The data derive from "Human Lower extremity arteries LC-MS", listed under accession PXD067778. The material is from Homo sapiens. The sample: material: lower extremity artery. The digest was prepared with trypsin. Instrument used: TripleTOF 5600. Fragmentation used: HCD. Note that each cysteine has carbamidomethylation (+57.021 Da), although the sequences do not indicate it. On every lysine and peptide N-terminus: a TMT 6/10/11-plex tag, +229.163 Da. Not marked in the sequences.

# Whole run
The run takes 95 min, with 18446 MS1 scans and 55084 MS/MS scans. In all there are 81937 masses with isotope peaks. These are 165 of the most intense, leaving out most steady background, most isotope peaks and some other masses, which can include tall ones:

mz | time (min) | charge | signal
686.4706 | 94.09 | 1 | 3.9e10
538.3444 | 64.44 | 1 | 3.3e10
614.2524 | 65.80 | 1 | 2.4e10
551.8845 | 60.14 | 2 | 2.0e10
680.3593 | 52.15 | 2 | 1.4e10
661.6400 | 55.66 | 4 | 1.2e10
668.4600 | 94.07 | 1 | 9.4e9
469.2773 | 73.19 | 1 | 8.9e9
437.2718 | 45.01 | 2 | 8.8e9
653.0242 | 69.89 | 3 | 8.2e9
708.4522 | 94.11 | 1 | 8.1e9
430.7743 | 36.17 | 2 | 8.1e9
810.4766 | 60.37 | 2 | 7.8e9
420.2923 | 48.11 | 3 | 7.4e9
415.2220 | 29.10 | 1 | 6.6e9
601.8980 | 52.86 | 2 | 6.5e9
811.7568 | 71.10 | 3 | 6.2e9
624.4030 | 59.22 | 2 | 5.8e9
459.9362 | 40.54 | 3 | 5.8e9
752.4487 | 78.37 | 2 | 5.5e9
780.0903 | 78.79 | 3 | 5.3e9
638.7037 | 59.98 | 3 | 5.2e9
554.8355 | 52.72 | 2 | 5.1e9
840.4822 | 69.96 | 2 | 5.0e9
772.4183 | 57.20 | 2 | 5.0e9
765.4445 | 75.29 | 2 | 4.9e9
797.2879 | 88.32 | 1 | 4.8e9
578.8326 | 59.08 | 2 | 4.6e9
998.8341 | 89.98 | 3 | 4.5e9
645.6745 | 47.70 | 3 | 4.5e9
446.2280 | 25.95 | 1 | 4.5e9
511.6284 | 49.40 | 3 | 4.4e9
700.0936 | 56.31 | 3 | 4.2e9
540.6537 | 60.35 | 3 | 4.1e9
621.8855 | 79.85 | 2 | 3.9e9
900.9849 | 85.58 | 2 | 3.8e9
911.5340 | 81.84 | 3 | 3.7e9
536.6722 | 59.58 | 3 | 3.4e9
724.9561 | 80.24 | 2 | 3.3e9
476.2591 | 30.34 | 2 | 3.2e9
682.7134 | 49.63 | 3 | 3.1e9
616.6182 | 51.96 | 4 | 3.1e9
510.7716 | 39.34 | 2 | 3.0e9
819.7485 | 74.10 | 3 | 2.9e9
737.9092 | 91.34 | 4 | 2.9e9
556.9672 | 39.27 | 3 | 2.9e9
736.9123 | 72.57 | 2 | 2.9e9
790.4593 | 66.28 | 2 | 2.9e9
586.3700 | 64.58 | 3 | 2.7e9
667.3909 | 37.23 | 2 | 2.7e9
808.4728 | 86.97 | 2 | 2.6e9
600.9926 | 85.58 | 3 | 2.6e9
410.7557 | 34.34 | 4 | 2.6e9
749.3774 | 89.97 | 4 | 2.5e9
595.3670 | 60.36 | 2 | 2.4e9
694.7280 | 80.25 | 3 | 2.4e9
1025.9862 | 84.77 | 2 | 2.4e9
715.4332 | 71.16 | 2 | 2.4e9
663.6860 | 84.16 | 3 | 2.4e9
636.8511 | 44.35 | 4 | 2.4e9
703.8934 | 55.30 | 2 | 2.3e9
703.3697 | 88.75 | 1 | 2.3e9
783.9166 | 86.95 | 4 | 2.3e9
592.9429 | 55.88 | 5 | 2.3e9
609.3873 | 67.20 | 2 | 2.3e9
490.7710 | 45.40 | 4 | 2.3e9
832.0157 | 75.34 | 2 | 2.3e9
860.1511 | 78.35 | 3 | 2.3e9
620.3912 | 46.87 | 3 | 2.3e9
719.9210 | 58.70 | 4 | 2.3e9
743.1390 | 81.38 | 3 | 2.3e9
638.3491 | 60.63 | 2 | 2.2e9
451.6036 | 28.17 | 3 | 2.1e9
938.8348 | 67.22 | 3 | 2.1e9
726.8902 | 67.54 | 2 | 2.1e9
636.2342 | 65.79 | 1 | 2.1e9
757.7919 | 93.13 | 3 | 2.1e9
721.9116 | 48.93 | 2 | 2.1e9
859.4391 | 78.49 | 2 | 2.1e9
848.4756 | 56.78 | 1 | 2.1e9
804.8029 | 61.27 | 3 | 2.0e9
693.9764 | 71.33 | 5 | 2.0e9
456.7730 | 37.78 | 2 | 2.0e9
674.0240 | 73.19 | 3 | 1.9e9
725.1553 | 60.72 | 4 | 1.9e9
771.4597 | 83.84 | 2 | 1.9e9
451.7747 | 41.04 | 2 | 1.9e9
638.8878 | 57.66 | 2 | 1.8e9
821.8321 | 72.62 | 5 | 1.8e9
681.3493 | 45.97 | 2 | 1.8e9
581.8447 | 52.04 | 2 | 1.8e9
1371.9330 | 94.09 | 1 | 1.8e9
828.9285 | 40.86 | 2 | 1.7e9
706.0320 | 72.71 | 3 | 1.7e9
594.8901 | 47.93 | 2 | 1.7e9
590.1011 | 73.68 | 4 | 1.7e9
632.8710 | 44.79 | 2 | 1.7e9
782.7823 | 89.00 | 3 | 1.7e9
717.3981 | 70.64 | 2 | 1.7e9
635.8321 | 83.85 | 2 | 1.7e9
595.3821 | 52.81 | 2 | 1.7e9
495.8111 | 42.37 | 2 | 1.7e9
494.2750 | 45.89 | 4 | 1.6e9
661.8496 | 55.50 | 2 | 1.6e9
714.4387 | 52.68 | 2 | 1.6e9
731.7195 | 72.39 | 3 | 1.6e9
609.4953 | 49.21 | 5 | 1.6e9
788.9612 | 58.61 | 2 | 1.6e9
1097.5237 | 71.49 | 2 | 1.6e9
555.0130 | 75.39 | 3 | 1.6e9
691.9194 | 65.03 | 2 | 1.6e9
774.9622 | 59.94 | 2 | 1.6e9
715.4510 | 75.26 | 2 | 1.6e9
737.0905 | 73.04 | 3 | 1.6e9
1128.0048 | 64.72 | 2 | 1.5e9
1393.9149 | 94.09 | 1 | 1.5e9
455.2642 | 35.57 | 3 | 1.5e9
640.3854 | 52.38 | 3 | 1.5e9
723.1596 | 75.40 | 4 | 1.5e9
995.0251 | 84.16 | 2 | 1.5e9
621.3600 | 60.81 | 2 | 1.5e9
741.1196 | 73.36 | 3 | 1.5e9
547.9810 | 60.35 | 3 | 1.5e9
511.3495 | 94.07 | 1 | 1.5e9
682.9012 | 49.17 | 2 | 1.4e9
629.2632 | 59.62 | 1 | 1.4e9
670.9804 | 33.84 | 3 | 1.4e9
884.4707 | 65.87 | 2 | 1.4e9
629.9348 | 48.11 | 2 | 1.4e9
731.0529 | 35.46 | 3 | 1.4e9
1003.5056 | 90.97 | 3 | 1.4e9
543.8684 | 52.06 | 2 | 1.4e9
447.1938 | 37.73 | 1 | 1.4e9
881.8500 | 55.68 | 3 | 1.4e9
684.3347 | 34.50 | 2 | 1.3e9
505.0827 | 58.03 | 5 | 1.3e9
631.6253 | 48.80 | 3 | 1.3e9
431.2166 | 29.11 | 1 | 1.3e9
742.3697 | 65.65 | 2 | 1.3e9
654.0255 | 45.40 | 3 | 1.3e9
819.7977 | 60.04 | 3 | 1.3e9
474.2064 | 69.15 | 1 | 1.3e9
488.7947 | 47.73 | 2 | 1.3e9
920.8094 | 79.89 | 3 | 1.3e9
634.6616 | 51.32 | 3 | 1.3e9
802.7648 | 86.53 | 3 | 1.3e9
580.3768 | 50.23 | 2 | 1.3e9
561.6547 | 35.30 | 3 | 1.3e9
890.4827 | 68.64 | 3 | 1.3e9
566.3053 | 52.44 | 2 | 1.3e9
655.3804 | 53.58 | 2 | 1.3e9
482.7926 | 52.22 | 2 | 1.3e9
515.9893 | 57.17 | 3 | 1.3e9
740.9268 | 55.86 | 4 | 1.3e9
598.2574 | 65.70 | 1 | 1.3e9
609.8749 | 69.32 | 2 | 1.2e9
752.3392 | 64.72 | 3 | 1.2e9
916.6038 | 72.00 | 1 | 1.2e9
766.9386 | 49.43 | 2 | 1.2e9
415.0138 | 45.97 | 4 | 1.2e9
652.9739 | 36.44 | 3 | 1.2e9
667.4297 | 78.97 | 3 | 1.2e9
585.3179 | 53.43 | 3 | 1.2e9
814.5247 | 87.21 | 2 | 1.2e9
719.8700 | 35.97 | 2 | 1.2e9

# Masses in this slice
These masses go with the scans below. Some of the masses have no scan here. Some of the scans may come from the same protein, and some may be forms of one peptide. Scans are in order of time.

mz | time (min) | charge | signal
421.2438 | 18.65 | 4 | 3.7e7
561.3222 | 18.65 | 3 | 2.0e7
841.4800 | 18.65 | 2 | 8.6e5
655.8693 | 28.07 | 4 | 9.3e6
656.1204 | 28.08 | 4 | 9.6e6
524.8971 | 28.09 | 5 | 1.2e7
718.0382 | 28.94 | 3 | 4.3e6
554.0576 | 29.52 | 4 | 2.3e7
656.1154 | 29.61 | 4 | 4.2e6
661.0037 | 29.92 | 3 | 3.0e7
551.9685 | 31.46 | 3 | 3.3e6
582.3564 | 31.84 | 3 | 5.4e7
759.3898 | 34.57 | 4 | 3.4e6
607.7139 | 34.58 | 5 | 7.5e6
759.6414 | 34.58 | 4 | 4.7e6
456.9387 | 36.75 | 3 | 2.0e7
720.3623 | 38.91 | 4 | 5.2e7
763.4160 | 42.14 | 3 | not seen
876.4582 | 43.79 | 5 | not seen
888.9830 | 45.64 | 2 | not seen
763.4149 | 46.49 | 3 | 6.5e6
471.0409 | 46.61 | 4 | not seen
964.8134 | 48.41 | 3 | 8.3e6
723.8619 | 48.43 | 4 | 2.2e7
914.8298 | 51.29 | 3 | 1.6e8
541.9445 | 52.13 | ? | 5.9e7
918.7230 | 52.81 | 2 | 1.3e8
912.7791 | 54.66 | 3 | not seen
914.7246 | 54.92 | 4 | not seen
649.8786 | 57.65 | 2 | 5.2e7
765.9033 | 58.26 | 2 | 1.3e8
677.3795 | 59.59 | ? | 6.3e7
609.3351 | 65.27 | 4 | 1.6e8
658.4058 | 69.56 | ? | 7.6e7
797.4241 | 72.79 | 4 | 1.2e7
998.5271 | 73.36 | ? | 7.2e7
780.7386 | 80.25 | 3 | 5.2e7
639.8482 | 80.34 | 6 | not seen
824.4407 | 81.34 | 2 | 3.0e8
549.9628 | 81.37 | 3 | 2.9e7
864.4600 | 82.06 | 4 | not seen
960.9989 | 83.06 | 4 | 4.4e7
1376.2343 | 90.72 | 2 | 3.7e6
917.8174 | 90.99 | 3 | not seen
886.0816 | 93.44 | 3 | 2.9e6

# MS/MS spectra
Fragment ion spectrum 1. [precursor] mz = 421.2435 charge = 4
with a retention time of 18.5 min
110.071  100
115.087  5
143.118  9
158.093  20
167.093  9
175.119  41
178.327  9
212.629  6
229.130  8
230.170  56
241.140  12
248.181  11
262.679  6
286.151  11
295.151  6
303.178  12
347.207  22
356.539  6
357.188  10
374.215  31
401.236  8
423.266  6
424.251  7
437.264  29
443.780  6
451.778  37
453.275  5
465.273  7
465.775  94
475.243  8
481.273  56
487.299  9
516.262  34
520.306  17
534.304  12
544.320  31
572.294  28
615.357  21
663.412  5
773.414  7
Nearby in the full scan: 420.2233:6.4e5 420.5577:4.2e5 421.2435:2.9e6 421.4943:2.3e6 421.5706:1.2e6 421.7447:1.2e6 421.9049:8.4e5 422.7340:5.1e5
Fragment annotation: y1 (175.119); y3 (303.178); y4 (374.215); y5 (487.299); y6 (544.320); y7 (615.357); b2 (401.236); b3 (516.262); b4++ (437.264); b5++ (465.775); b6++ (534.304); b6+++ (356.539); y1-NH3 (158.093); y2-NH3 (229.130); y3-NH3 (286.151); y4-NH3 (357.188); Imm-H (110.071); tag ion (230.170)
Assignment: NGDKGHAGLAGAR (99%)
Source protein: Collagen alpha-2(I) chain (COL1A2, P08123)

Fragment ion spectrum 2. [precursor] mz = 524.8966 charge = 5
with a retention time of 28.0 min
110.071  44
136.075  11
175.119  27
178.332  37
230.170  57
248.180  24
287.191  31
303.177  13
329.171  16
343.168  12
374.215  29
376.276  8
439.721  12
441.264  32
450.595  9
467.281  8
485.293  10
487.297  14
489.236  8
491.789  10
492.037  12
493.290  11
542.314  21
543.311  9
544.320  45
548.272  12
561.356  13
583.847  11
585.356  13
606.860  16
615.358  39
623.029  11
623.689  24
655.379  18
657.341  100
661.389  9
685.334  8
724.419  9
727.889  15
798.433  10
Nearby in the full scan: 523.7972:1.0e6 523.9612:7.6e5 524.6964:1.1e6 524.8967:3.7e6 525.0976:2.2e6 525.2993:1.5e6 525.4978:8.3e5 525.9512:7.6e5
Relative to scan 1, this peptide measures about 938.50 Da heavier. The peaks in common include that scan's y1, y3, y4, y5, y6 and y7.
Fragment annotation: y1 (175.119); y3 (303.177); y4 (374.215); y5 (487.297); y6 (544.320); y7 (615.358); y10++ (583.847); y15+++ (623.029); y16+++ (655.379); b1 (287.191); b3 (485.293); b4 (542.314); b5 (657.341); b11++ (727.889); b13+++ (623.689); b3-H2O (467.281); PGKNGD internal (798.433); Imm-H (110.071); tag ion (230.170)
Assignment: GPTGDPGKNGDKGHAGLAGAR (99%)
Source protein: Collagen alpha-2(I) chain (COL1A2, P08123)
Looks chimeric with: GTCHYYANK, 3+, precursor 524.61. Ions: y1 (376.276); b3 (548.272); y3 (561.356); b4 (685.334); y4 (724.419)

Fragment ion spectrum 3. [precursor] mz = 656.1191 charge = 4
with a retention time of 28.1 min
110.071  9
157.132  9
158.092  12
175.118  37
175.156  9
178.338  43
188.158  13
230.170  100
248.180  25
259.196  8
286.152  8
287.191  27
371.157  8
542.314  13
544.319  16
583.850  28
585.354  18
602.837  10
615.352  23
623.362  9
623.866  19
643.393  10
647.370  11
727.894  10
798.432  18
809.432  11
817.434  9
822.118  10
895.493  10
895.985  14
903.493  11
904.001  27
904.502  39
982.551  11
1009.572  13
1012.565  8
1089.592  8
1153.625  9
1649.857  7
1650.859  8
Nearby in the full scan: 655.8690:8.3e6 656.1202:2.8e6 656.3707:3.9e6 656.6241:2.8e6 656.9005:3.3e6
Fragment annotation: y1 (175.118); y6 (544.319); y7 (615.352); y9 (809.432); y10++ (583.850); y16++ (982.551); b1 (287.191); b4 (542.314); b11++ (727.894); y1-NH3 (158.092); y3-NH3 (286.152); a1 (259.196); PTGD internal (371.157); PGKNGD internal (798.432); Imm-H (110.071); tag ion (230.170)
Assignment: GPTGDPGKNGDKGHAGLAGAR with an M+1 precursor (90%)
Source protein: Collagen alpha-2(I) chain (COL1A2, P08123)

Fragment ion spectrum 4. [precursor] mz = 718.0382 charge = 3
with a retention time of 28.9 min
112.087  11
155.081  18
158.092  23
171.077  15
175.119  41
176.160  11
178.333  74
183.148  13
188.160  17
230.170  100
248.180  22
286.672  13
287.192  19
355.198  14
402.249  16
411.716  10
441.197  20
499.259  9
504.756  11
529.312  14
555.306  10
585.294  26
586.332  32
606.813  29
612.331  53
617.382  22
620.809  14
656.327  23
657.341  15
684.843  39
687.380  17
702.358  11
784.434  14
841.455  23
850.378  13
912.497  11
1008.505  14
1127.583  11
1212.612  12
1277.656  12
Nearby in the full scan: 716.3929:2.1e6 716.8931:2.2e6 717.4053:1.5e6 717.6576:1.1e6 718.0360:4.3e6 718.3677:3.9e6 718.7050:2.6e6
Fragment annotation: y1 (175.119); y5 (529.312); y6 (586.332); y7 (687.380); y8 (784.434); y9 (841.455); y10 (912.497); y13 (1127.583); b1 (287.192); b3++ (286.672); b10++ (585.294); b11++ (620.809); b12++ (656.327); b13++ (684.843); y1-NH3 (158.092); b3-NH3 (555.306); b4-NH3 (612.331); b5-NH3++ (355.198); b6-NH3++ (411.716); b8-NH3 (1008.505); b8-NH3++ (504.756); GP internal (155.081); P(ox)G internal (171.077); Imm-R-NH3 (112.087); tag ion (230.170)
Assignment: GERGPP(ox)GESGAAGPTGPIGSR (70%) or something unlisted (30%)
Source protein: Collagen alpha-2(I) chain (COL1A2, P08123), if the peptide is right

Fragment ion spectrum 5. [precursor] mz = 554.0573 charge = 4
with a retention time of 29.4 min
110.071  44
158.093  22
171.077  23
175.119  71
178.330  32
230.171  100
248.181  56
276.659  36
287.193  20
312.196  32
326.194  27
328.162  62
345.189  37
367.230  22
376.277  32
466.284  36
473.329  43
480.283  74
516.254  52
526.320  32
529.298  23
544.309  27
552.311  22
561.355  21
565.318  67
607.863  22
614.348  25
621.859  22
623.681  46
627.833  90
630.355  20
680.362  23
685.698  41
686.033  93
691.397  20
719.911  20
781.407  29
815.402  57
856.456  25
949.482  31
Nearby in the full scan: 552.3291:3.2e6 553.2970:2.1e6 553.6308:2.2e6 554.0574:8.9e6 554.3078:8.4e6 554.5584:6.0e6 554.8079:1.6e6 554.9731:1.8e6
Fragment annotation: y1 (175.119); y3 (345.189); y5 (516.254); y8 (815.402); y12++ (627.833); b1 (287.193); b5++ (480.283); b7++ (565.318); b8++ (621.859); b14+++ (623.681); y1-NH3 (158.093); y3-NH3 (328.162); b9-NH3++ (691.397); b10-NH3++ (719.911); P(ox)G internal (171.077); tag ion (230.171)
Assignment: GEKGEP(ox)GLRGEIGNP(ox)GR (70%) or something unlisted (30%)
Source protein: Collagen alpha-2(I) chain (COL1A2, P08123), if the peptide is right

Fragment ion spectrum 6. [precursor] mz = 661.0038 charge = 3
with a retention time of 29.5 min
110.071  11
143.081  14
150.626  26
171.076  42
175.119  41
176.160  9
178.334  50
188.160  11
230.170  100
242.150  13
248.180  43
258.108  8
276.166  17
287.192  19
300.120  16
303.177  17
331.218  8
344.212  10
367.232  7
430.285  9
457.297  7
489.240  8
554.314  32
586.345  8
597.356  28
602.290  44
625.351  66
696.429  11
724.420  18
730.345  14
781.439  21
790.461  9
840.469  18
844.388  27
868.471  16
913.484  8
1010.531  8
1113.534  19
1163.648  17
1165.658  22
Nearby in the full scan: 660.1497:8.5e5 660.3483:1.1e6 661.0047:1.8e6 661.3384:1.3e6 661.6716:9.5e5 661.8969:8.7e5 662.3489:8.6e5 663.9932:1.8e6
Fragment annotation: y1 (175.119); y3 (303.177); y5 (489.240); y6 (602.290); y8 (730.345); y9 (844.388); y12 (1113.534); b1 (287.192); b4 (554.314); b5 (625.351); b6 (724.420); b7 (781.439); b8 (868.471); a5 (597.356); GSP(ox) internal (258.108); P(ox)GE internal (300.120); tag ion (230.170)
Assignment: GPP(ox)GAVGSP(ox)GVNGAP(ox)GEAGR (70%) or something unlisted (30%)
Source protein: Collagen alpha-2(I) chain (COL1A2, P08123), if the peptide is right

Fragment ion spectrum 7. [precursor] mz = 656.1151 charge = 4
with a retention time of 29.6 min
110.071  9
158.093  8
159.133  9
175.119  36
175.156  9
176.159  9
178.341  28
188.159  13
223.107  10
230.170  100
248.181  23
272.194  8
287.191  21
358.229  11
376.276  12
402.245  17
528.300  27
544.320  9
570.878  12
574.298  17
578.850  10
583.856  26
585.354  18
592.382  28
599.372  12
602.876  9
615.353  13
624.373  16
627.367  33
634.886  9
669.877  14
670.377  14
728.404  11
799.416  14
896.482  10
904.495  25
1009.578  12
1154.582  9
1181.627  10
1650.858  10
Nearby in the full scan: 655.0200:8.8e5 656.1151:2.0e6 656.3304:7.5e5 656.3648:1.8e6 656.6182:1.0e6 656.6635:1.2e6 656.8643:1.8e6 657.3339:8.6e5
Compared with scan 2, this peptide measures about 0.98 Da heavier. Recurring here: scan 2's b1, y1, y6, y7 and y10++.
Fragment annotation: y1 (175.119); y6 (544.320); y7 (615.353); y10++ (583.856); y12++ (669.877); b1 (287.191); y1-NH3 (158.093); Imm-H (110.071); tag ion (230.170); y12++ isotope (670.377)
Assignment: GPTGDPGKN(deam)GDKGHAGLAGAR (90%)
Source protein: Collagen alpha-2(I) chain (COL1A2, P08123)

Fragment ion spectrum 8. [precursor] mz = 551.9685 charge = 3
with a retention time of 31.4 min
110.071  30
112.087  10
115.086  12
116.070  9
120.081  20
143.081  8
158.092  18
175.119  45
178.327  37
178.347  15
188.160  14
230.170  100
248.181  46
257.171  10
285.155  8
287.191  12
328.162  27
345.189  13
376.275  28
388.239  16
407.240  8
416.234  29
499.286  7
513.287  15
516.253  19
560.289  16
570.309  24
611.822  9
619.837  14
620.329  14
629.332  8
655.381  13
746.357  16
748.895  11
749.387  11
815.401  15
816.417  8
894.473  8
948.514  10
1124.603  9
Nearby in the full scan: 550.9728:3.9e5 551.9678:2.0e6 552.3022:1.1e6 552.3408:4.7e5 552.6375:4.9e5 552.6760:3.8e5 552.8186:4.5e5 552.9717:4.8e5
Fragment annotation: y1 (175.119); y3 (345.189); y5 (516.253); y6 (629.332); y8 (815.401); y12++ (619.837); b1 (287.191); b2 (416.234); b3 (513.287); b4 (570.309); y1-NH3 (158.092); y3-NH3 (328.162); a2 (388.239); IGN internal (285.155); Imm-R-NH3 (112.087); tag ion (230.170)
Assignment: GEPGLRGEIGNP(ox)GR (75%) or something unlisted (25%)
Source protein: Collagen alpha-2(I) chain (COL1A2, P08123), if the peptide is right

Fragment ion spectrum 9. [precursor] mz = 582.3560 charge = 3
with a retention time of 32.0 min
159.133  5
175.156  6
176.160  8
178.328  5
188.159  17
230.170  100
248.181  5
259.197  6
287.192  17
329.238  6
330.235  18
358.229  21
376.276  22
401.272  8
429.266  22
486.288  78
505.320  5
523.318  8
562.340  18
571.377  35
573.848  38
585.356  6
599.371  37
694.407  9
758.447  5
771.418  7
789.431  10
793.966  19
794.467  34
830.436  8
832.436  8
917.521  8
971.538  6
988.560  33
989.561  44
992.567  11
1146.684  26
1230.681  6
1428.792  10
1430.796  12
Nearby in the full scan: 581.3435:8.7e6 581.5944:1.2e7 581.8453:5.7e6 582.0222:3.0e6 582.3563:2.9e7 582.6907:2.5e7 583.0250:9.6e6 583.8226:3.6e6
Fragment annotation: y1 (376.276); y2 (505.320); y3 (562.340); y7 (1146.684); y7++ (573.848); b1 (287.192); b2 (358.229); b3 (429.266); b4 (486.288); b5 (599.371); a1 (259.197); a2 (330.235); a3 (401.272); a5 (571.377); P(ox)GGK internal (585.356); P(ox)GGKGE internal (771.418); tag ion (230.170)
Assignment: GAAGIP(ox)GGKGEK (70%) or something unlisted (30%)
Source protein: Collagen alpha-2(I) chain (COL1A2, P08123), if the peptide is right

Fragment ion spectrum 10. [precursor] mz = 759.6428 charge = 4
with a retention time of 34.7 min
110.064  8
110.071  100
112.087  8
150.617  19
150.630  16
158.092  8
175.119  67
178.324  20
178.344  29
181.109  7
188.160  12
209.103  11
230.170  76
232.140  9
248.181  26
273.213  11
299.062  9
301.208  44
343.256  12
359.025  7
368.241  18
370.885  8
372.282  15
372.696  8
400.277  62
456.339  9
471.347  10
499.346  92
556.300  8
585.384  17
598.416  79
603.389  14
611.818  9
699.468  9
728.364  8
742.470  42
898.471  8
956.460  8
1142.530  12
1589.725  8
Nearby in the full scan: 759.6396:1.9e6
Fragment annotation: y1 (175.119); y7++ (372.696); b1 (301.208); b2 (400.277); b3 (499.346); b4 (598.416); b5++ (368.241); b10++ (611.818); y1-NH3 (158.092); y5-NH3 (556.300); a1 (273.213); a2 (372.282); a3 (471.347); HA-CO internal (181.109); HA internal (209.103); Imm-H (110.071); Imm-R-NH3 (112.087); tag ion (230.170)
Assignment: AVVVHAGEDDLGRGGNQASVENGNAGRR with an M+1 precursor (85%) or something unlisted (15%)
Source protein: Extracellular superoxide dismutase [Cu-Zn] (SOD3, P08294)

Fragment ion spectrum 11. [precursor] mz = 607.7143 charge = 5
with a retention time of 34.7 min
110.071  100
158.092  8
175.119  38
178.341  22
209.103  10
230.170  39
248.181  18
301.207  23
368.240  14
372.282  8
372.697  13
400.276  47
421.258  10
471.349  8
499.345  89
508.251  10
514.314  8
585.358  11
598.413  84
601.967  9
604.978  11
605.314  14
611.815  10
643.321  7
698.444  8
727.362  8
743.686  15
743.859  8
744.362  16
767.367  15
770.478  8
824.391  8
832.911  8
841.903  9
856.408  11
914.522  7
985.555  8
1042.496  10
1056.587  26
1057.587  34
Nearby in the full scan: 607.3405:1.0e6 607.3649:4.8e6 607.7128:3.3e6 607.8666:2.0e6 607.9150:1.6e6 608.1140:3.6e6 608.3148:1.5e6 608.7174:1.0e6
Fragment annotation: y1 (175.119); y7++ (372.697); y15++ (743.859); y18+++ (604.978); y19+++ (643.321); y22+++ (743.686); y23+++ (767.367); b1 (301.207); b2 (400.276); b3 (499.345); b4 (598.413); b5++ (368.240); b10++ (611.815); y1-NH3 (158.092); y7-NH3 (727.362); y8-NH3 (856.408); y10-NH3 (1042.496); y17-NH3++ (841.903); a2 (372.282); a3 (471.349); HA internal (209.103); Imm-H (110.071); tag ion (230.170); y18+++ isotope (605.314)
Assignment: AVVVHAGEDDLGRGGNQASVENGNAGRR (90%)
Source protein: Extracellular superoxide dismutase [Cu-Zn] (SOD3, P08294)

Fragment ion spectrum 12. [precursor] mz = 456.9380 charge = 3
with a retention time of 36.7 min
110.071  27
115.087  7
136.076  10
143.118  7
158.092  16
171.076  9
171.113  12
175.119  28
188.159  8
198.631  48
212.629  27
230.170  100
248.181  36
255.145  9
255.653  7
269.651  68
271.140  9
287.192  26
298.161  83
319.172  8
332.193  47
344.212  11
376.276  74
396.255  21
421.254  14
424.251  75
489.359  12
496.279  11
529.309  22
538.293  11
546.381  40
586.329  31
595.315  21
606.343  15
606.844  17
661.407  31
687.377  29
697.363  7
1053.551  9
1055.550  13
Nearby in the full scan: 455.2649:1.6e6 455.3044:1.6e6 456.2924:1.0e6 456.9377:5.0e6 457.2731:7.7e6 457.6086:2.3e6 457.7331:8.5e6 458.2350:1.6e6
Fragment annotation: y1 (376.276); y2 (489.359); y3 (546.381); y4 (661.407); b1 (287.192); b2 (424.251); b2++ (212.629); b3 (538.293); b3++ (269.651); b4 (595.315); b4++ (298.161); a2 (396.255); GL-CO internal (143.118); GL internal (171.113); Imm-H (110.071); tag ion (230.170)
Assignment: GHNGLDGLK (99%)
Source protein: Collagen alpha-2(I) chain (COL1A2, P08123)

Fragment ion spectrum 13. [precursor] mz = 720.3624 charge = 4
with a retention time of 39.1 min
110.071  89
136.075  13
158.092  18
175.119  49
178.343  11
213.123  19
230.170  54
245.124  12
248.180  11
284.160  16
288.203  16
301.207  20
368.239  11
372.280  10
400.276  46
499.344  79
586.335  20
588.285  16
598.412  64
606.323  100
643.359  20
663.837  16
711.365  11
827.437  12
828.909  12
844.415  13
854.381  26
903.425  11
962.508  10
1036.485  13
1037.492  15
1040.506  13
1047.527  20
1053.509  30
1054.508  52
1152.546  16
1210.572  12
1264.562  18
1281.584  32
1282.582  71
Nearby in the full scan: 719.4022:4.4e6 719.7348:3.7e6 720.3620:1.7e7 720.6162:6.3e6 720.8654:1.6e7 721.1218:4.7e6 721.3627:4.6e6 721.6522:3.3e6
Compared with scan 11, this peptide measures about 156.11 Da lighter. Recurring here: scan 11's b1, b2, b3, b4, b5++ and y1.
Fragment annotation: y1 (175.119); y6 (588.285); y9 (903.425); y17++ (828.909); b1 (301.207); b2 (400.276); b3 (499.344); b4 (598.412); b5++ (368.239); y1-NH3 (158.092); a2 (372.280); Imm-H (110.071); tag ion (230.170)
Assignment: AVVVHAGEDDLGRGGNQASVENGNAGR (90%)
Source protein: Extracellular superoxide dismutase [Cu-Zn] (SOD3, P08294)

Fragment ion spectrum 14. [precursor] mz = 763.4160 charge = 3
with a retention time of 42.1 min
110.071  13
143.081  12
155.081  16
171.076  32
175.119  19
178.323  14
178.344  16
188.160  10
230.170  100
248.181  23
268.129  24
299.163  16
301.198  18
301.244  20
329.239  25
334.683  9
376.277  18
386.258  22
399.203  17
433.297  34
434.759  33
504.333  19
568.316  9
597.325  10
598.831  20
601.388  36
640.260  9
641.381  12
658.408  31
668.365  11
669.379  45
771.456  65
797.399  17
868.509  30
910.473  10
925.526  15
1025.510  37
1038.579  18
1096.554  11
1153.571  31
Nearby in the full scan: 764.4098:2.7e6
Fragment annotation: y1 (376.277); y2 (433.297); y3 (504.333); y4 (601.388); y4++ (301.198); y5 (658.408); y6 (771.456); y7 (868.509); y7++ (434.759); y8 (925.526); y9 (1038.579); y10++ (568.316); y5-NH3 (641.381); GPP(ox) internal (268.129); tag ion (230.170)
Assignment: TGPP(ox)GPSGISGPP(ox)GPP(ox)GPAGK (65%) or something unlisted (35%)
Source protein: Collagen alpha-2(I) chain (COL1A2, P08123), if the peptide is right

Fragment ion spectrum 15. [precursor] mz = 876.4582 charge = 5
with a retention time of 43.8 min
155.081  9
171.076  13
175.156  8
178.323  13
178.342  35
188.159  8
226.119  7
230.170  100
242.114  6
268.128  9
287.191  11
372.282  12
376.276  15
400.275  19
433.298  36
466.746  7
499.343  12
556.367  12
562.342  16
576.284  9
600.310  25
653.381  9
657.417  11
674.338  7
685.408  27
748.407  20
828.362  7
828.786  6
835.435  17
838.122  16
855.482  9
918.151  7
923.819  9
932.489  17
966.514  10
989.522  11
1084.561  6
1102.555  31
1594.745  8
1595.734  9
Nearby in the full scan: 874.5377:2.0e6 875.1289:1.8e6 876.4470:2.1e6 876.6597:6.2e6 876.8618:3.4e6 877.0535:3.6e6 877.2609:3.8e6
Fragment annotation: y1 (376.276); y2 (433.298); y3 (562.342); y5 (748.407); y6 (835.435); y7 (932.489); y7++ (466.746); y8 (989.522); y9 (1102.555); y10++ (600.310); b1 (287.191); b2 (400.275); b3 (499.343); b4 (556.367); b5 (685.408); b7 (855.482); b20+++ (838.122); b23+++ (923.819); b25+++ (966.514); y9-H2O (1084.561); a2 (372.282); a5 (657.417); GP internal (155.081); P(ox)G internal (171.076); PQ internal (226.119); GPS internal (242.114); P(ox)GP internal (268.128); tag ion (230.170)
Assignment: GLVGEP(ox)GPAGSKGESGNKGEP(ox)GSAGPQGPP(ox)GPSGEEGK (35%) or something unlisted (65%)
Source protein: Collagen alpha-2(I) chain (COL1A2, P08123), if the peptide is right

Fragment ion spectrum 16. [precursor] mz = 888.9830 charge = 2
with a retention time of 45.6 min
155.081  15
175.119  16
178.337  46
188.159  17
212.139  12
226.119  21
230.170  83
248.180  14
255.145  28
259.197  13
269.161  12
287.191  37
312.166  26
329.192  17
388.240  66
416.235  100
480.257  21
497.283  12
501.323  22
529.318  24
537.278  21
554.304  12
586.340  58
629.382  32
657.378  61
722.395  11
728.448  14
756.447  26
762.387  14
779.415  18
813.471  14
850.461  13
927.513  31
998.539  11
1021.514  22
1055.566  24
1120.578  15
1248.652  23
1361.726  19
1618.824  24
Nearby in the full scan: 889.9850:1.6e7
Fragment annotation: y1 (175.119); y3 (329.192); y5 (497.283); y6 (554.304); y8 (722.395); y9 (779.415); y10 (850.461); y12 (1021.514); y13 (1120.578); y15 (1248.652); y16 (1361.726); b1 (287.191); b2 (416.235); b3 (529.318); b4 (586.340); b5 (657.378); b6 (756.447); b7 (813.471); b8 (927.513); b9 (998.539); b10 (1055.566); y2-NH3 (255.145); y3-NH3 (312.166); y5-NH3 (480.257); y6-NH3 (537.278); y9-NH3 (762.387); a1 (259.197); a2 (388.240); a3 (501.323); a5 (629.382); a6 (728.448); GP internal (155.081); AGP internal (226.119); tag ion (230.170)
Assignment: GEIGAVGNAGPAGPAGPR (99%)
Source protein: Collagen alpha-2(I) chain (COL1A2, P08123)

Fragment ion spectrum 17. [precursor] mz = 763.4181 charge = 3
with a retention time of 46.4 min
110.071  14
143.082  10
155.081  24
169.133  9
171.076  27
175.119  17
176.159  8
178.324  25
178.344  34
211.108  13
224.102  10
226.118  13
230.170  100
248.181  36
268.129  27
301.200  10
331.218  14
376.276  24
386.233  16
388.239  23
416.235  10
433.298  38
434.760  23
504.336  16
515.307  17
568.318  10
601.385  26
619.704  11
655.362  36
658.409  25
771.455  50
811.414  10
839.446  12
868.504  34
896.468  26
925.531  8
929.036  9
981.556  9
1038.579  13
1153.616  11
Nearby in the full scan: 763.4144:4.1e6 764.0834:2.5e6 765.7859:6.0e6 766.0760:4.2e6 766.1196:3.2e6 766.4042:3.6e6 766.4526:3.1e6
Fragment annotation: y1 (376.276); y2 (433.298); y3 (504.336); y4 (601.385); y4++ (301.200); y5 (658.409); y6 (771.455); y6++ (386.233); y7 (868.504); y7++ (434.760); y8 (925.531); y9 (1038.579); y10++ (568.318); b1 (331.218); b2 (388.239); b5 (655.362); b7 (839.446); b8 (896.468); b11 (1153.616); P(ox)G-CO internal (143.082); GP internal (155.081); P(ox)G internal (171.076); PP(ox) internal (211.108); GPA internal (226.118); GPP(ox) internal (268.129); tag ion (230.170)
Assignment: TGPP(ox)GPSGISGPP(ox)GPP(ox)GPAGK (70%) or something unlisted (30%)
Source protein: Collagen alpha-2(I) chain (COL1A2, P08123), if the peptide is right

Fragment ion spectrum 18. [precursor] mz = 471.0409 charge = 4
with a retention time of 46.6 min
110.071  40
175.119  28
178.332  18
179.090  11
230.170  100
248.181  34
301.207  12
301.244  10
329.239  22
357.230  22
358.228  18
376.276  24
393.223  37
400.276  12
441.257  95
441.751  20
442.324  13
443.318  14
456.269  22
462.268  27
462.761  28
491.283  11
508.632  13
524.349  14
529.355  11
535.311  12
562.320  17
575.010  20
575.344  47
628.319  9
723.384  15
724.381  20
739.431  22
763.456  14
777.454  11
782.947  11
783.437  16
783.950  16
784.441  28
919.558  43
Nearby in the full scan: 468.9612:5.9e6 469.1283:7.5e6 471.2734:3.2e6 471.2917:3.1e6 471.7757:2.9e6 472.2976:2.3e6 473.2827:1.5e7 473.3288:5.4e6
Fragment annotation: y1 (376.276); y5++ (524.349); b1 (329.239); b2 (442.324); b3 (529.355); a1 (301.244); tag ion (230.170)
Assignment: VLSPADKTNVK and a sodium ion in place of a proton (+21.982 Da), position not fixed by the fragments (40%) or something unlisted (60%)
Source protein: Hemoglobin subunit alpha (HBA1, P69905) (or a close relative), if the peptide is right

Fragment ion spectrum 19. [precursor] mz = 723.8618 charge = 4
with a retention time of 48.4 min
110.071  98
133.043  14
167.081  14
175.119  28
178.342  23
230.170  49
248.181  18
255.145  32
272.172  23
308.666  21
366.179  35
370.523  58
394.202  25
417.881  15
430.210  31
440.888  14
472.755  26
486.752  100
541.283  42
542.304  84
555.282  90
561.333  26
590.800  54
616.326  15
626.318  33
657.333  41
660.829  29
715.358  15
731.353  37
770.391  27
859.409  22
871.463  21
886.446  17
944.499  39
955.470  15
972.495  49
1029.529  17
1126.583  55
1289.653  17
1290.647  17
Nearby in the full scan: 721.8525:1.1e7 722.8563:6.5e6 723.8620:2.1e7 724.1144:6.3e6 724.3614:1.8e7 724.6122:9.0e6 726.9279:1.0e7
Fragment annotation: y1 (175.119); y2 (272.172); y5 (542.304); y6 (657.333); y8 (871.463); y10 (1029.529); y11 (1126.583); b3 (616.326); b3++ (308.666); b4 (731.353); b4++ (366.179); b6 (859.409); b6++ (430.210); b7 (972.495); b7++ (486.752); b8++ (555.282); b8+++ (370.523); b9++ (590.800); b9+++ (394.202); b10++ (626.318); b10+++ (417.881); y2-NH3 (255.145); b7-NH3 (955.470); a7 (944.499); Imm-H (110.071); Imm-C(cam) (133.043); tag ion (230.170)
Assignment: RDDDGALHAACQVQPSATLDAAQPR (99%)
Source protein: Extracellular superoxide dismutase [Cu-Zn] (SOD3, P08294)

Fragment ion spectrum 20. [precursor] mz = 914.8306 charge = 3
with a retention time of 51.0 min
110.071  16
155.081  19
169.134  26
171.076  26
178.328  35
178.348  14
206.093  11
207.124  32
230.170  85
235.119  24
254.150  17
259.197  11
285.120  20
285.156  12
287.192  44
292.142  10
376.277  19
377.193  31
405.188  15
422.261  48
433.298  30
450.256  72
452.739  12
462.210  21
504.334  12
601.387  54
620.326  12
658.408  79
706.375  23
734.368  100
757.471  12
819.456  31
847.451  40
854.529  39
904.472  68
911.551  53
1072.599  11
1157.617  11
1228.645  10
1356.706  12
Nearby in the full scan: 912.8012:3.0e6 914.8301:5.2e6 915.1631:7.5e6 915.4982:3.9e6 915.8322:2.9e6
Fragment annotation: y1 (376.277); y2 (433.298); y3 (504.334); y4 (601.387); y5 (658.408); y6 (757.471); y7 (854.529); y8 (911.551); b1 (287.192); b2 (450.256); b4 (620.326); b5 (734.368); b6 (847.451); b7 (904.472); b10 (1157.617); b11 (1228.645); b13 (1356.706); a1 (259.197); a2 (422.261); a5 (706.375); a6 (819.456); GP internal (155.081); P(ox)G internal (171.076); PH-CO internal (207.124); PH internal (235.119); GPV internal (254.150); P(ox)GN internal (285.120); GNI internal (285.156); GPH internal (292.142); P(ox)GPH internal (405.188); P(ox)GPHG internal (462.210); Imm-H (110.071); tag ion (230.170)
Assignment: GYP(ox)GNIGPVGAAGAP(ox)GPHGPVGPAGK (70%) or something unlisted (30%)
Source protein: Collagen alpha-2(I) chain (COL1A2, P08123), if the peptide is right

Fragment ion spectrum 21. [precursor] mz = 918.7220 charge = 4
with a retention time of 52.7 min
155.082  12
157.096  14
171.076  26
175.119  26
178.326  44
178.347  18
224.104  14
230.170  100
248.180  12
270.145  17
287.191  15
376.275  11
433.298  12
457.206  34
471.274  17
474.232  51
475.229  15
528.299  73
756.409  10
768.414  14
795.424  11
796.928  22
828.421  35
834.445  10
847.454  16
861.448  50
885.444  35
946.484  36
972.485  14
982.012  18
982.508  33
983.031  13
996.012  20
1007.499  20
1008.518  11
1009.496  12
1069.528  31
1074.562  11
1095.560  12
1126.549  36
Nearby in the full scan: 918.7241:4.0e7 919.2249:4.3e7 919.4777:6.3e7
Fragment annotation: y1 (175.119); y4 (474.232); y8 (828.421); y9 (885.444); y10 (972.485); y11 (1069.528); y12 (1126.549); b1 (287.191); b3 (471.274); b4 (528.299); b7 (795.424); b9 (1007.499); b12++ (768.414); b13++ (796.928); b14++ (861.448); b16++ (946.484); b17++ (996.012); y4-NH3 (457.206); GP internal (155.082); GV internal (157.096); P(ox)G internal (171.076); P(ox)GV internal (270.145); tag ion (230.170)
Assignment: GPSGPP(ox)GPDGNKGEP(ox)GVVGAVGTAGPSGPSGLP(ox)GER (35%) or something unlisted (65%)
Source protein: Collagen alpha-2(I) chain (COL1A2, P08123), if the peptide is right

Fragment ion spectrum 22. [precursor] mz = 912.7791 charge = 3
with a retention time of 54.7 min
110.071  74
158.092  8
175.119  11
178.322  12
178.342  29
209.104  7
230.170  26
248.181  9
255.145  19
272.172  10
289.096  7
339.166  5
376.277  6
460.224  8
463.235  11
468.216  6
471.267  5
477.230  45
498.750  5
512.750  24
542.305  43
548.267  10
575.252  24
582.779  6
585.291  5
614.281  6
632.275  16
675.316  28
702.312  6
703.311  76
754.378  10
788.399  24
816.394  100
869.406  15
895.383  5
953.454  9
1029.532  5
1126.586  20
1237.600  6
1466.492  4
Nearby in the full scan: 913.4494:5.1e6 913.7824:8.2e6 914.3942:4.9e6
Compared with scan 19, the neutral mass is about 156.10 Da lighter. The peaks in common include that scan's y1, y2, y5, y10 and y11. Shifted by that mass, divided by the ion's charge: scan 19's b3 to 460.224 (b2 here), b4 to 575.252 (b3 here), b6 to 703.311 (b5 here), b7 to 816.394 (b6 here), b8++ to 477.230 (b7++ here).
Fragment annotation: y1 (175.119); y2 (272.172); y4 (471.267); y5 (542.305); y10 (1029.532); y11 (1126.586); b2 (460.224); b3 (575.252); b4 (632.275); b5 (703.311); b6 (816.394); b7 (953.454); b7++ (477.230); b8++ (512.750); b9++ (548.267); y1-NH3 (158.092); y2-NH3 (255.145); a5 (675.316); a6 (788.399); HA internal (209.104); CQ internal (289.096); PSATLD internal (585.291); Imm-H (110.071); tag ion (230.170)
Assignment: DDDGALHAACQVQPSATLDAAQPR (99%)
Source protein: Extracellular superoxide dismutase [Cu-Zn] (SOD3, P08294)

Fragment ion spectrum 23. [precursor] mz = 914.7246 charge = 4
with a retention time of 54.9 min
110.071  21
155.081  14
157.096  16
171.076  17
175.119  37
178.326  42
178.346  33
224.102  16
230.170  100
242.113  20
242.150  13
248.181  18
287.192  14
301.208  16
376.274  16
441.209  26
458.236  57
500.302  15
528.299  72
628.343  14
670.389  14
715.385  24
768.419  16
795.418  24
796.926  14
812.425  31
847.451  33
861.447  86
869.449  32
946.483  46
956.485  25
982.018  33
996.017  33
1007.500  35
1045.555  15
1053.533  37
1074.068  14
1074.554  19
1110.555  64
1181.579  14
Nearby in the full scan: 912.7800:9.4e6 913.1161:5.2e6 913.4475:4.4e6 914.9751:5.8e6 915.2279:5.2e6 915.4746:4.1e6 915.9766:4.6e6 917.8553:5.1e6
Fragment annotation: y1 (175.119); y4 (458.236); y6 (628.343); y8 (812.425); y9 (869.449); y10 (956.485); y11 (1053.533); y12 (1110.555); b1 (287.192); b4 (528.299); b7 (795.418); b9 (1007.500); b12++ (768.419); b13++ (796.926); b14++ (861.447); b16++ (946.483); b17++ (996.017); b18++ (1045.555); b19++ (1074.068); y4-NH3 (441.209); a4 (500.302); GP internal (155.081); GV internal (157.096); P(ox)G internal (171.076); PSG-H2O internal (224.102); PSG internal (242.113); tag ion (230.170)
Assignment: GPSGPP(ox)GPDGNKGEP(ox)GVVGAVGTAGPSGPSGLPGER (70%) or something unlisted (30%)
Source protein: Collagen alpha-2(I) chain (COL1A2, P08123), if the peptide is right

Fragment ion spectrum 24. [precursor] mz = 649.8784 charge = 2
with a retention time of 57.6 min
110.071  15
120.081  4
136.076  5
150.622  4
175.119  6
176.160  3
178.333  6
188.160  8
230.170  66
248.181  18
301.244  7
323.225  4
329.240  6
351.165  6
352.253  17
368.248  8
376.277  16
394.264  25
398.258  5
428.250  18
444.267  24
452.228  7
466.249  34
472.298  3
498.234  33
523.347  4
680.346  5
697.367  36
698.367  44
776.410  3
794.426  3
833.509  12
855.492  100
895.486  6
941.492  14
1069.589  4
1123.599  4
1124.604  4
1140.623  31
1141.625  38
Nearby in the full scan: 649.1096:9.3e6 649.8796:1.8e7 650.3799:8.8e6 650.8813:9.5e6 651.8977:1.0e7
Fragment annotation: y1 (376.277); y2 (523.347); y5 (833.509); b1 (329.240); b2 (466.249); b5 (776.410); a1 (301.244); Imm-F (120.081); tag ion (230.170)
Assignment: VDPVNFK, carrying a sodium ion in place of a proton (+21.982 Da) at an undetermined site (40%) or something unlisted (60%)
Source protein: Hemoglobin subunit alpha (HBA1, P69905) (or a close relative), if the peptide is right

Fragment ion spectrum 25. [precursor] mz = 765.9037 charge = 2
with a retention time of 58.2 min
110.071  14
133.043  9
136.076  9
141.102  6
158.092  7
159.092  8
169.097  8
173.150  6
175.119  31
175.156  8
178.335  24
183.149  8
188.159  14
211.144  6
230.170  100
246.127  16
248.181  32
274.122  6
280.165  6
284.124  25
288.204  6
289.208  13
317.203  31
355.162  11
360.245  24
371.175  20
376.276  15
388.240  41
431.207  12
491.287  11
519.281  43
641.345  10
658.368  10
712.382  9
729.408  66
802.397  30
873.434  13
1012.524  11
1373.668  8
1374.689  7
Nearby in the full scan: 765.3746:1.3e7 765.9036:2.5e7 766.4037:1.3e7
Fragment annotation: y1 (175.119); y2 (288.204); y5 (658.368); y6 (729.408); y9 (1012.524); b1 (317.203); b2 (388.240); b3 (519.281); b6 (802.397); b7 (873.434); y1-NH3 (158.092); y3-NH3 (431.207); y5-NH3 (641.345); y6-NH3 (712.382); a1 (289.208); a2 (360.245); a3 (491.287); PA-CO internal (141.102); PA internal (169.097); PL-CO internal (183.149); PL internal (211.144); LC-CO internal (246.127); LC internal (274.122); PAD internal (284.124); PADA internal (355.162); PLC internal (371.175); Imm-C(cam) (133.043); tag ion (230.170)
Assignment: SAMPADAPLCLR (99%)
Source protein: Fibromodulin (FMOD, Q06828)

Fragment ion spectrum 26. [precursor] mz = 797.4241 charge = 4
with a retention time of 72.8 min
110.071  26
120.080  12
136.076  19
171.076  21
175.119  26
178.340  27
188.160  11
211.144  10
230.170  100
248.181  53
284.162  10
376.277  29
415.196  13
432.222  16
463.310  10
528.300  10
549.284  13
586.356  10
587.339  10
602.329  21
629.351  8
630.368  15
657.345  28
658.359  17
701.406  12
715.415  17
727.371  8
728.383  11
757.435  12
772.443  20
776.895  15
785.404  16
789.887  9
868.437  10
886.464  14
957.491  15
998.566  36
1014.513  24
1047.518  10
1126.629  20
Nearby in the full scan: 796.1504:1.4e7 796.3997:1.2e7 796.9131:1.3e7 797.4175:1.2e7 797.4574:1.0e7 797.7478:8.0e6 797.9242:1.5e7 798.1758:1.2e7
Fragment annotation: y1 (175.119); y4 (432.222); y6 (602.329); y7 (715.415); y10 (998.566); y12 (1126.629); b4 (528.300); b5 (657.345); b6 (728.383); b7 (785.404); b9 (957.491); b10 (1014.513); y4-NH3 (415.196); b8-H2O (868.437); a5 (629.351); P(ox)GI internal (284.162); tag ion (230.170)
Assignment: GPSGEAGTAGPP(ox)GTP(ox)GPQGLLGAP(ox)GILGLP(ox)GSR (30%) or something unlisted (70%)
Source protein: Collagen alpha-2(I) chain (COL1A2, P08123), if the peptide is right

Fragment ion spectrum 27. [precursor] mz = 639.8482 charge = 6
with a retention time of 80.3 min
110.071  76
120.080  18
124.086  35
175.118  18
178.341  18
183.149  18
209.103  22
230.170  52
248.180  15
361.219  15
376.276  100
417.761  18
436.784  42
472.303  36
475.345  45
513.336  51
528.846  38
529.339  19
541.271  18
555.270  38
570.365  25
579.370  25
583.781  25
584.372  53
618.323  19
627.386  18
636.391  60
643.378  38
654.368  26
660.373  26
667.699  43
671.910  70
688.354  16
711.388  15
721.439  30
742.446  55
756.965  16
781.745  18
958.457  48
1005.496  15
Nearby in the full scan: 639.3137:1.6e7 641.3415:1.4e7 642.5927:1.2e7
Fragment annotation: y1 (376.276); y2 (513.336); y3 (584.372); y4 (721.439); y4++ (361.219); y5++ (417.761); y10++ (654.368); b4++ (436.784); b5++ (472.303); b6++ (528.846); b7++ (579.370); b8++ (636.391); b9++ (671.910); b11++ (756.965); b15+++ (667.699); b18+++ (781.745); b7-H2O++ (570.365); b8-H2O++ (627.386); AH internal (209.103); Imm-H (110.071); tag ion (230.170)
Assignment: KVADALTNAVAHVDDMPNALSALSDLHAHK and a sodium ion in place of a proton (+21.982 Da), position not fixed by the fragments (90%)
Source protein: Hemoglobin subunit alpha (HBA1, P69905) (or a close relative)

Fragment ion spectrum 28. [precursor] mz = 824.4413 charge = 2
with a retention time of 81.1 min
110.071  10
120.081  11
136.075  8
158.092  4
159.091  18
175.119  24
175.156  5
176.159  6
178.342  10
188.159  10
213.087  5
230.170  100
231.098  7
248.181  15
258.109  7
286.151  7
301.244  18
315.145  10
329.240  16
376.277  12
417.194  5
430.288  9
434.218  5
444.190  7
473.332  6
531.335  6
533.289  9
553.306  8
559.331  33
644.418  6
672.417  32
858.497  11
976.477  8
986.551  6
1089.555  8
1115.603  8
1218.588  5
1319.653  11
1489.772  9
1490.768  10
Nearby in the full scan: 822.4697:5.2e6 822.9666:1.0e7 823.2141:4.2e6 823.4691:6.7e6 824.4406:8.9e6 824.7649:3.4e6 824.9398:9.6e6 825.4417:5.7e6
Fragment annotation: y1 (175.119); y3 (434.218); y4 (533.289); y7 (976.477); y8 (1089.555); y9 (1218.588); y10 (1319.653); b1 (329.240); b2 (430.288); b3 (559.331); b4 (672.417); b5 (858.497); b6 (986.551); b7 (1115.603); y1-NH3 (158.092); y2-NH3 (286.151); y3-NH3 (417.194); a1 (301.244); a3 (531.335); a4 (644.418); TE-H2O internal (213.087); TE internal (231.098); QE internal (258.109); WQ internal (315.145); WQE internal (444.190); Imm-W (159.091); tag ion (230.170)
Assignment: VTEIWQEVMQR (99%)
Source protein: Extracellular superoxide dismutase [Cu-Zn] (SOD3, P08294)

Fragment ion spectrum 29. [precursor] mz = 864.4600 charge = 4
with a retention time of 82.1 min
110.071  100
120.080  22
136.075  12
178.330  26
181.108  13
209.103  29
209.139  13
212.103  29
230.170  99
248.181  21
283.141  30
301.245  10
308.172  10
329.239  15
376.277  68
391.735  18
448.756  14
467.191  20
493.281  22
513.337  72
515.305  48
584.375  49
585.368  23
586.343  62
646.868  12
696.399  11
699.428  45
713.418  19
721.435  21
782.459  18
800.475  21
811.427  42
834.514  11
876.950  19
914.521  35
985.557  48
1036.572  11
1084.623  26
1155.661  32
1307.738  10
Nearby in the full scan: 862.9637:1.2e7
Compared with scan 27, this peptide measures about 379.23 Da lighter. Recurring here: that scan's y1, y2, y3 and y4.
Fragment annotation: y1 (376.277); y2 (513.337); y3 (584.375); y4 (721.435); y5 (834.514); y7 (1036.572); y10 (1307.738); b1 (329.239); b3 (515.305); b4 (586.343); b5 (699.428); b6 (800.475); b7 (914.521); b8 (985.557); b9 (1084.623); b10 (1155.661); b11++ (646.868); b12++ (696.399); b14++ (811.427); b15++ (876.950); b6-H2O (782.459); a1 (301.245); AH-CO internal (181.108); AH internal (209.103); PN internal (212.103); PNA internal (283.141); VAH internal (308.172); HVDD internal (467.191); Imm-H (110.071); tag ion (230.170)
Assignment: VADALTNAVAHVDDMPNALSALSDLHAHK (99%)
Source protein: Hemoglobin subunit alpha (HBA1, P69905) (or a close relative)

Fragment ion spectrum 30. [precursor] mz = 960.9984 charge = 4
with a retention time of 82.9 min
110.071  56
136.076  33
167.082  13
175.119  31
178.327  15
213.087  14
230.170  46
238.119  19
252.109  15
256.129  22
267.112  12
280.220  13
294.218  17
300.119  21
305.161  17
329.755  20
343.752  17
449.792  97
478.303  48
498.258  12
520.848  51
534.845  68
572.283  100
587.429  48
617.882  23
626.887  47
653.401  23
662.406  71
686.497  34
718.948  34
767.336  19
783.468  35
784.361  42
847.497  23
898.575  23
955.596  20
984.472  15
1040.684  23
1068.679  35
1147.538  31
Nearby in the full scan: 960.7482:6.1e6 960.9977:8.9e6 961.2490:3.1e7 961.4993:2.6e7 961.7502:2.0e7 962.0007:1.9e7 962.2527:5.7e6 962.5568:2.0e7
Fragment annotation: y1 (175.119); y4 (572.283); y6 (784.361); y8 (984.472); y9 (1147.538); b1 (587.429); b1++ (294.218); b2 (686.497); b2++ (343.752); b4 (898.575); b4++ (449.792); b5 (955.596); b5++ (478.303); b6 (1068.679); b6++ (534.845); b8++ (626.887); b9++ (662.406); b10++ (718.948); b11++ (783.468); b12++ (847.497); y2-NH3 (305.161); y6-NH3 (767.336); b8-H2O++ (617.882); b9-H2O++ (653.401); a6 (1040.684); PD internal (213.087); PSA-H2O internal (238.119); HN internal (252.109); PSA internal (256.129); PDS internal (300.119); PSALE internal (498.258); Imm-H (110.071); Imm-Y (136.076); tag ion (230.170)
Assignment: KVPDGLPSALEQLYMEHNNVYTVPDSYFR (99%)
Source protein: Fibromodulin (FMOD, Q06828)

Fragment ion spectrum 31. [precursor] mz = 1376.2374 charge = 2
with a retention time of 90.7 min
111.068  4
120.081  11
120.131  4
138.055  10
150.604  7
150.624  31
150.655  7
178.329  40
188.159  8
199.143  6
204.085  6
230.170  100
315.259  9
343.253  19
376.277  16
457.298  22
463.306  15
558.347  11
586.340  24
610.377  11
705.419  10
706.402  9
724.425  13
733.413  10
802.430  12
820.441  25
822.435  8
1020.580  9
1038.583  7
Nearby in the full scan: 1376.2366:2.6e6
Fragment annotation: y1 (376.277); y2 (463.306); y3 (610.377); y4 (724.425); y12++ (822.435); b1 (343.253); b2 (457.298); b3 (586.340); b4 (733.413); b5 (820.441); y4-H2O (706.402); b5-H2O (802.430); a1 (315.259); a3 (558.347); a4 (705.419); VV internal (199.143); Imm-F (120.081); tag ion (230.170)
Assignment: INEFSISSFCTVVDVVNFSK with an M+1 precursor (99%)
Source protein: Fibromodulin (FMOD, Q06828)

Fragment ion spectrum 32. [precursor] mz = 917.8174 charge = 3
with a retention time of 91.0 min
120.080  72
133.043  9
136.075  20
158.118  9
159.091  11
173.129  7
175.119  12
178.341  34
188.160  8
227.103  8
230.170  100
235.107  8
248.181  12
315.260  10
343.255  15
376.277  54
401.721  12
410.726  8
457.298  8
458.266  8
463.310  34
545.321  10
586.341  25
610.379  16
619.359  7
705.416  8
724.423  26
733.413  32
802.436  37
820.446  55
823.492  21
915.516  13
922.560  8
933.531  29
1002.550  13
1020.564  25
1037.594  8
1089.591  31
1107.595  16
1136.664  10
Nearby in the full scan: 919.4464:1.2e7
Fragment annotation: y1 (376.277); y2 (463.310); y3 (610.379); y4 (724.423); y5 (823.492); y6 (922.560); y7 (1037.594); y8 (1136.664); b1 (343.255); b2 (457.298); b3 (586.341); b4 (733.413); b5 (820.446); b6 (933.531); b7 (1020.564); b8 (1107.595); b5-H2O (802.436); b6-H2O (915.516); b7-H2O (1002.550); b8-H2O (1089.591); a1 (315.260); a4 (705.416); FS internal (235.107); Imm-F (120.080); Imm-C(cam) (133.043); tag ion (230.170)
Assignment: INEFSISSFCTVVDVVNFSK with an M+1 precursor (65%) or something unlisted (35%)
Source protein: Fibromodulin (FMOD, Q06828), if the peptide is right

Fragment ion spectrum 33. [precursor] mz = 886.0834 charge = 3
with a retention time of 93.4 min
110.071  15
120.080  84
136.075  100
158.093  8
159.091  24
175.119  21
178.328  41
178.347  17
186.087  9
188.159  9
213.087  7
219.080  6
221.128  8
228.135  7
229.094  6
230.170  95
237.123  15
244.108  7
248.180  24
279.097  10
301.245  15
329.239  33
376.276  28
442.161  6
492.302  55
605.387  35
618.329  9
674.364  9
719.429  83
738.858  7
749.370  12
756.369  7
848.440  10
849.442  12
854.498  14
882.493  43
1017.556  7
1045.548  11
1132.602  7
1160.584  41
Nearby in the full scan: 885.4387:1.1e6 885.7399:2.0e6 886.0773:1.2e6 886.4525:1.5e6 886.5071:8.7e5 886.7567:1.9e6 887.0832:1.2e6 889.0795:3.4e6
Fragment annotation: y2 (237.123); b1 (329.239); b2 (492.302); b3 (605.387); b4 (719.429); b5 (882.493); b6 (1045.548); b7 (1160.584); a1 (301.245); a5 (854.498); a6 (1017.556); NA-CO internal (158.093); NA internal (186.087); IN internal (228.135); NN internal (229.094); GW internal (244.108); YD internal (279.097); YYD internal (442.161); Imm-F (120.080); Imm-Y (136.075); Imm-W (159.091); tag ion (230.170)
Assignment: VYINYYDMNAANVGWNNSTFA (90%)
Source protein: Macrophage migration inhibitory factor (MIF, P14174)

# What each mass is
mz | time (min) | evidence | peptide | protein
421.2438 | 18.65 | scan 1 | NGDKGHAGLAGAR | COL1A2
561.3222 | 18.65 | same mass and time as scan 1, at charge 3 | NGDKGHAGLAGAR | COL1A2
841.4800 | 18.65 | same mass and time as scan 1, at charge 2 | NGDKGHAGLAGAR | COL1A2
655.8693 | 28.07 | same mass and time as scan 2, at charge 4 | GPTGDPGKNGDKGHAGLAGAR | COL1A2
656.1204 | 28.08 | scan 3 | GPTGDPGKNGDKGHAGLAGAR with an M+1 precursor | COL1A2
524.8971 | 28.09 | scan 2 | GPTGDPGKNGDKGHAGLAGAR | COL1A2
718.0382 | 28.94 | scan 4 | GERGPP(ox)GESGAAGPTGPIGSR (uncertain) | COL1A2, if the peptide is right
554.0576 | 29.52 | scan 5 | GEKGEP(ox)GLRGEIGNP(ox)GR (uncertain) | COL1A2, if the peptide is right
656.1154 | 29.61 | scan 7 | GPTGDPGKN(deam)GDKGHAGLAGAR | COL1A2
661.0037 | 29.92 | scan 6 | GPP(ox)GAVGSP(ox)GVNGAP(ox)GEAGR (uncertain) | COL1A2, if the peptide is right
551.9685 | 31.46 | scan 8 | GEPGLRGEIGNP(ox)GR (uncertain) | COL1A2, if the peptide is right
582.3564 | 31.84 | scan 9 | GAAGIP(ox)GGKGEK (uncertain) | COL1A2, if the peptide is right
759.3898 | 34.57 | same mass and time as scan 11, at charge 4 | AVVVHAGEDDLGRGGNQASVENGNAGRR | SOD3
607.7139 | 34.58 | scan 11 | AVVVHAGEDDLGRGGNQASVENGNAGRR | SOD3
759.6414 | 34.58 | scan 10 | AVVVHAGEDDLGRGGNQASVENGNAGRR with an M+1 precursor | SOD3
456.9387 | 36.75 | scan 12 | GHNGLDGLK | COL1A2
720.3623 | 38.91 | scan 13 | AVVVHAGEDDLGRGGNQASVENGNAGR | SOD3
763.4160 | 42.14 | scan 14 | TGPP(ox)GPSGISGPP(ox)GPP(ox)GPAGK (uncertain) | COL1A2, if the peptide is right
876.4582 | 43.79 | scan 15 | GLVGEP(ox)GPAGSKGESGNKGEP(ox)GSAGPQGPP(ox)GPSGEEGK (only a guess) | COL1A2, if the peptide is right
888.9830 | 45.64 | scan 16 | GEIGAVGNAGPAGPAGPR | COL1A2
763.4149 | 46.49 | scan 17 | TGPP(ox)GPSGISGPP(ox)GPP(ox)GPAGK (uncertain) | COL1A2, if the peptide is right
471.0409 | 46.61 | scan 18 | VLSPADKTNVK + a sodium ion in place of a proton (+21.982 Da) (site open) (only a guess) | HBA1 (or a close relative), if the peptide is right
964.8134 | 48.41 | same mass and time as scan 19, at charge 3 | RDDDGALHAACQVQPSATLDAAQPR | SOD3
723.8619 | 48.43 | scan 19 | RDDDGALHAACQVQPSATLDAAQPR | SOD3
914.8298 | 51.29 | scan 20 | GYP(ox)GNIGPVGAAGAP(ox)GPHGPVGPAGK (uncertain) | COL1A2, if the peptide is right
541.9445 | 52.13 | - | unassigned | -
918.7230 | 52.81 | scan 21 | GPSGPP(ox)GPDGNKGEP(ox)GVVGAVGTAGPSGPSGLP(ox)GER (only a guess) | COL1A2, if the peptide is right
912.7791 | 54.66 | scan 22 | DDDGALHAACQVQPSATLDAAQPR | SOD3
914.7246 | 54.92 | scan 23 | GPSGPP(ox)GPDGNKGEP(ox)GVVGAVGTAGPSGPSGLPGER (uncertain) | COL1A2, if the peptide is right
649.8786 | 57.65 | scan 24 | VDPVNFK and a sodium ion in place of a proton (+21.982 Da), position not fixed by the fragments (only a guess) | HBA1 (or a close relative), if the peptide is right
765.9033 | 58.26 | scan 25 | SAMPADAPLCLR | FMOD
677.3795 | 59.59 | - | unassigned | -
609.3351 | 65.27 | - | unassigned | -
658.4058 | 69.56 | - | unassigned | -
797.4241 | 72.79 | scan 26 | GPSGEAGTAGPP(ox)GTP(ox)GPQGLLGAP(ox)GILGLP(ox)GSR (only a guess) | COL1A2, if the peptide is right
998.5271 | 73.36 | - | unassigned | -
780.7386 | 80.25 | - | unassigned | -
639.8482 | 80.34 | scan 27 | KVADALTNAVAHVDDMPNALSALSDLHAHK, carrying a sodium ion in place of a proton (+21.982 Da) at an undetermined site | HBA1 (or a close relative)
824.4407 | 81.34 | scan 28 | VTEIWQEVMQR | SOD3
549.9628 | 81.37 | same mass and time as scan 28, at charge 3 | VTEIWQEVMQR | SOD3
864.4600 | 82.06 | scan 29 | VADALTNAVAHVDDMPNALSALSDLHAHK | HBA1 (or a close relative)
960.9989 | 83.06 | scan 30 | KVPDGLPSALEQLYMEHNNVYTVPDSYFR | FMOD
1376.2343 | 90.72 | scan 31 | INEFSISSFCTVVDVVNFSK with an M+1 precursor | FMOD
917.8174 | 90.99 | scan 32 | INEFSISSFCTVVDVVNFSK with an M+1 precursor (uncertain) | FMOD, if the peptide is right
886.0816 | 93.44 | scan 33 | VYINYYDMNAANVGWNNSTFA | MIF

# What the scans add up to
- Scans 1, 2, 3, 7, 12 and 16: 4 peptides of Collagen alpha-2(I) chain (COL1A2, P08123). These scans cover residues 181-189, 265-282 and 499-519 of its 1366 residues. Scans 4, 5, 6, 8, 9, 14, 15, 17, 20, 21, 23 and 26 may belong here too.
- Scans 10, 11, 13, 19, 22 and 28: 5 peptides of Extracellular superoxide dismutase [Cu-Zn] (SOD3, P08294). These scans cover residues 42-77 and 177-204 of its 240 residues.
- Scans 25, 30 and 31: 3 peptides of Fibromodulin (FMOD, Q06828). These scans cover residues 237-265, 325-344 and 358-369 of its 376 residues. Scan 32 may belong here too.
- Scans 27 and 29: 2 peptides of Hemoglobin subunit alpha (HBA1, P69905). These scans cover residues 62-91 of its 142 residues. Scans 18 and 24 may belong here too.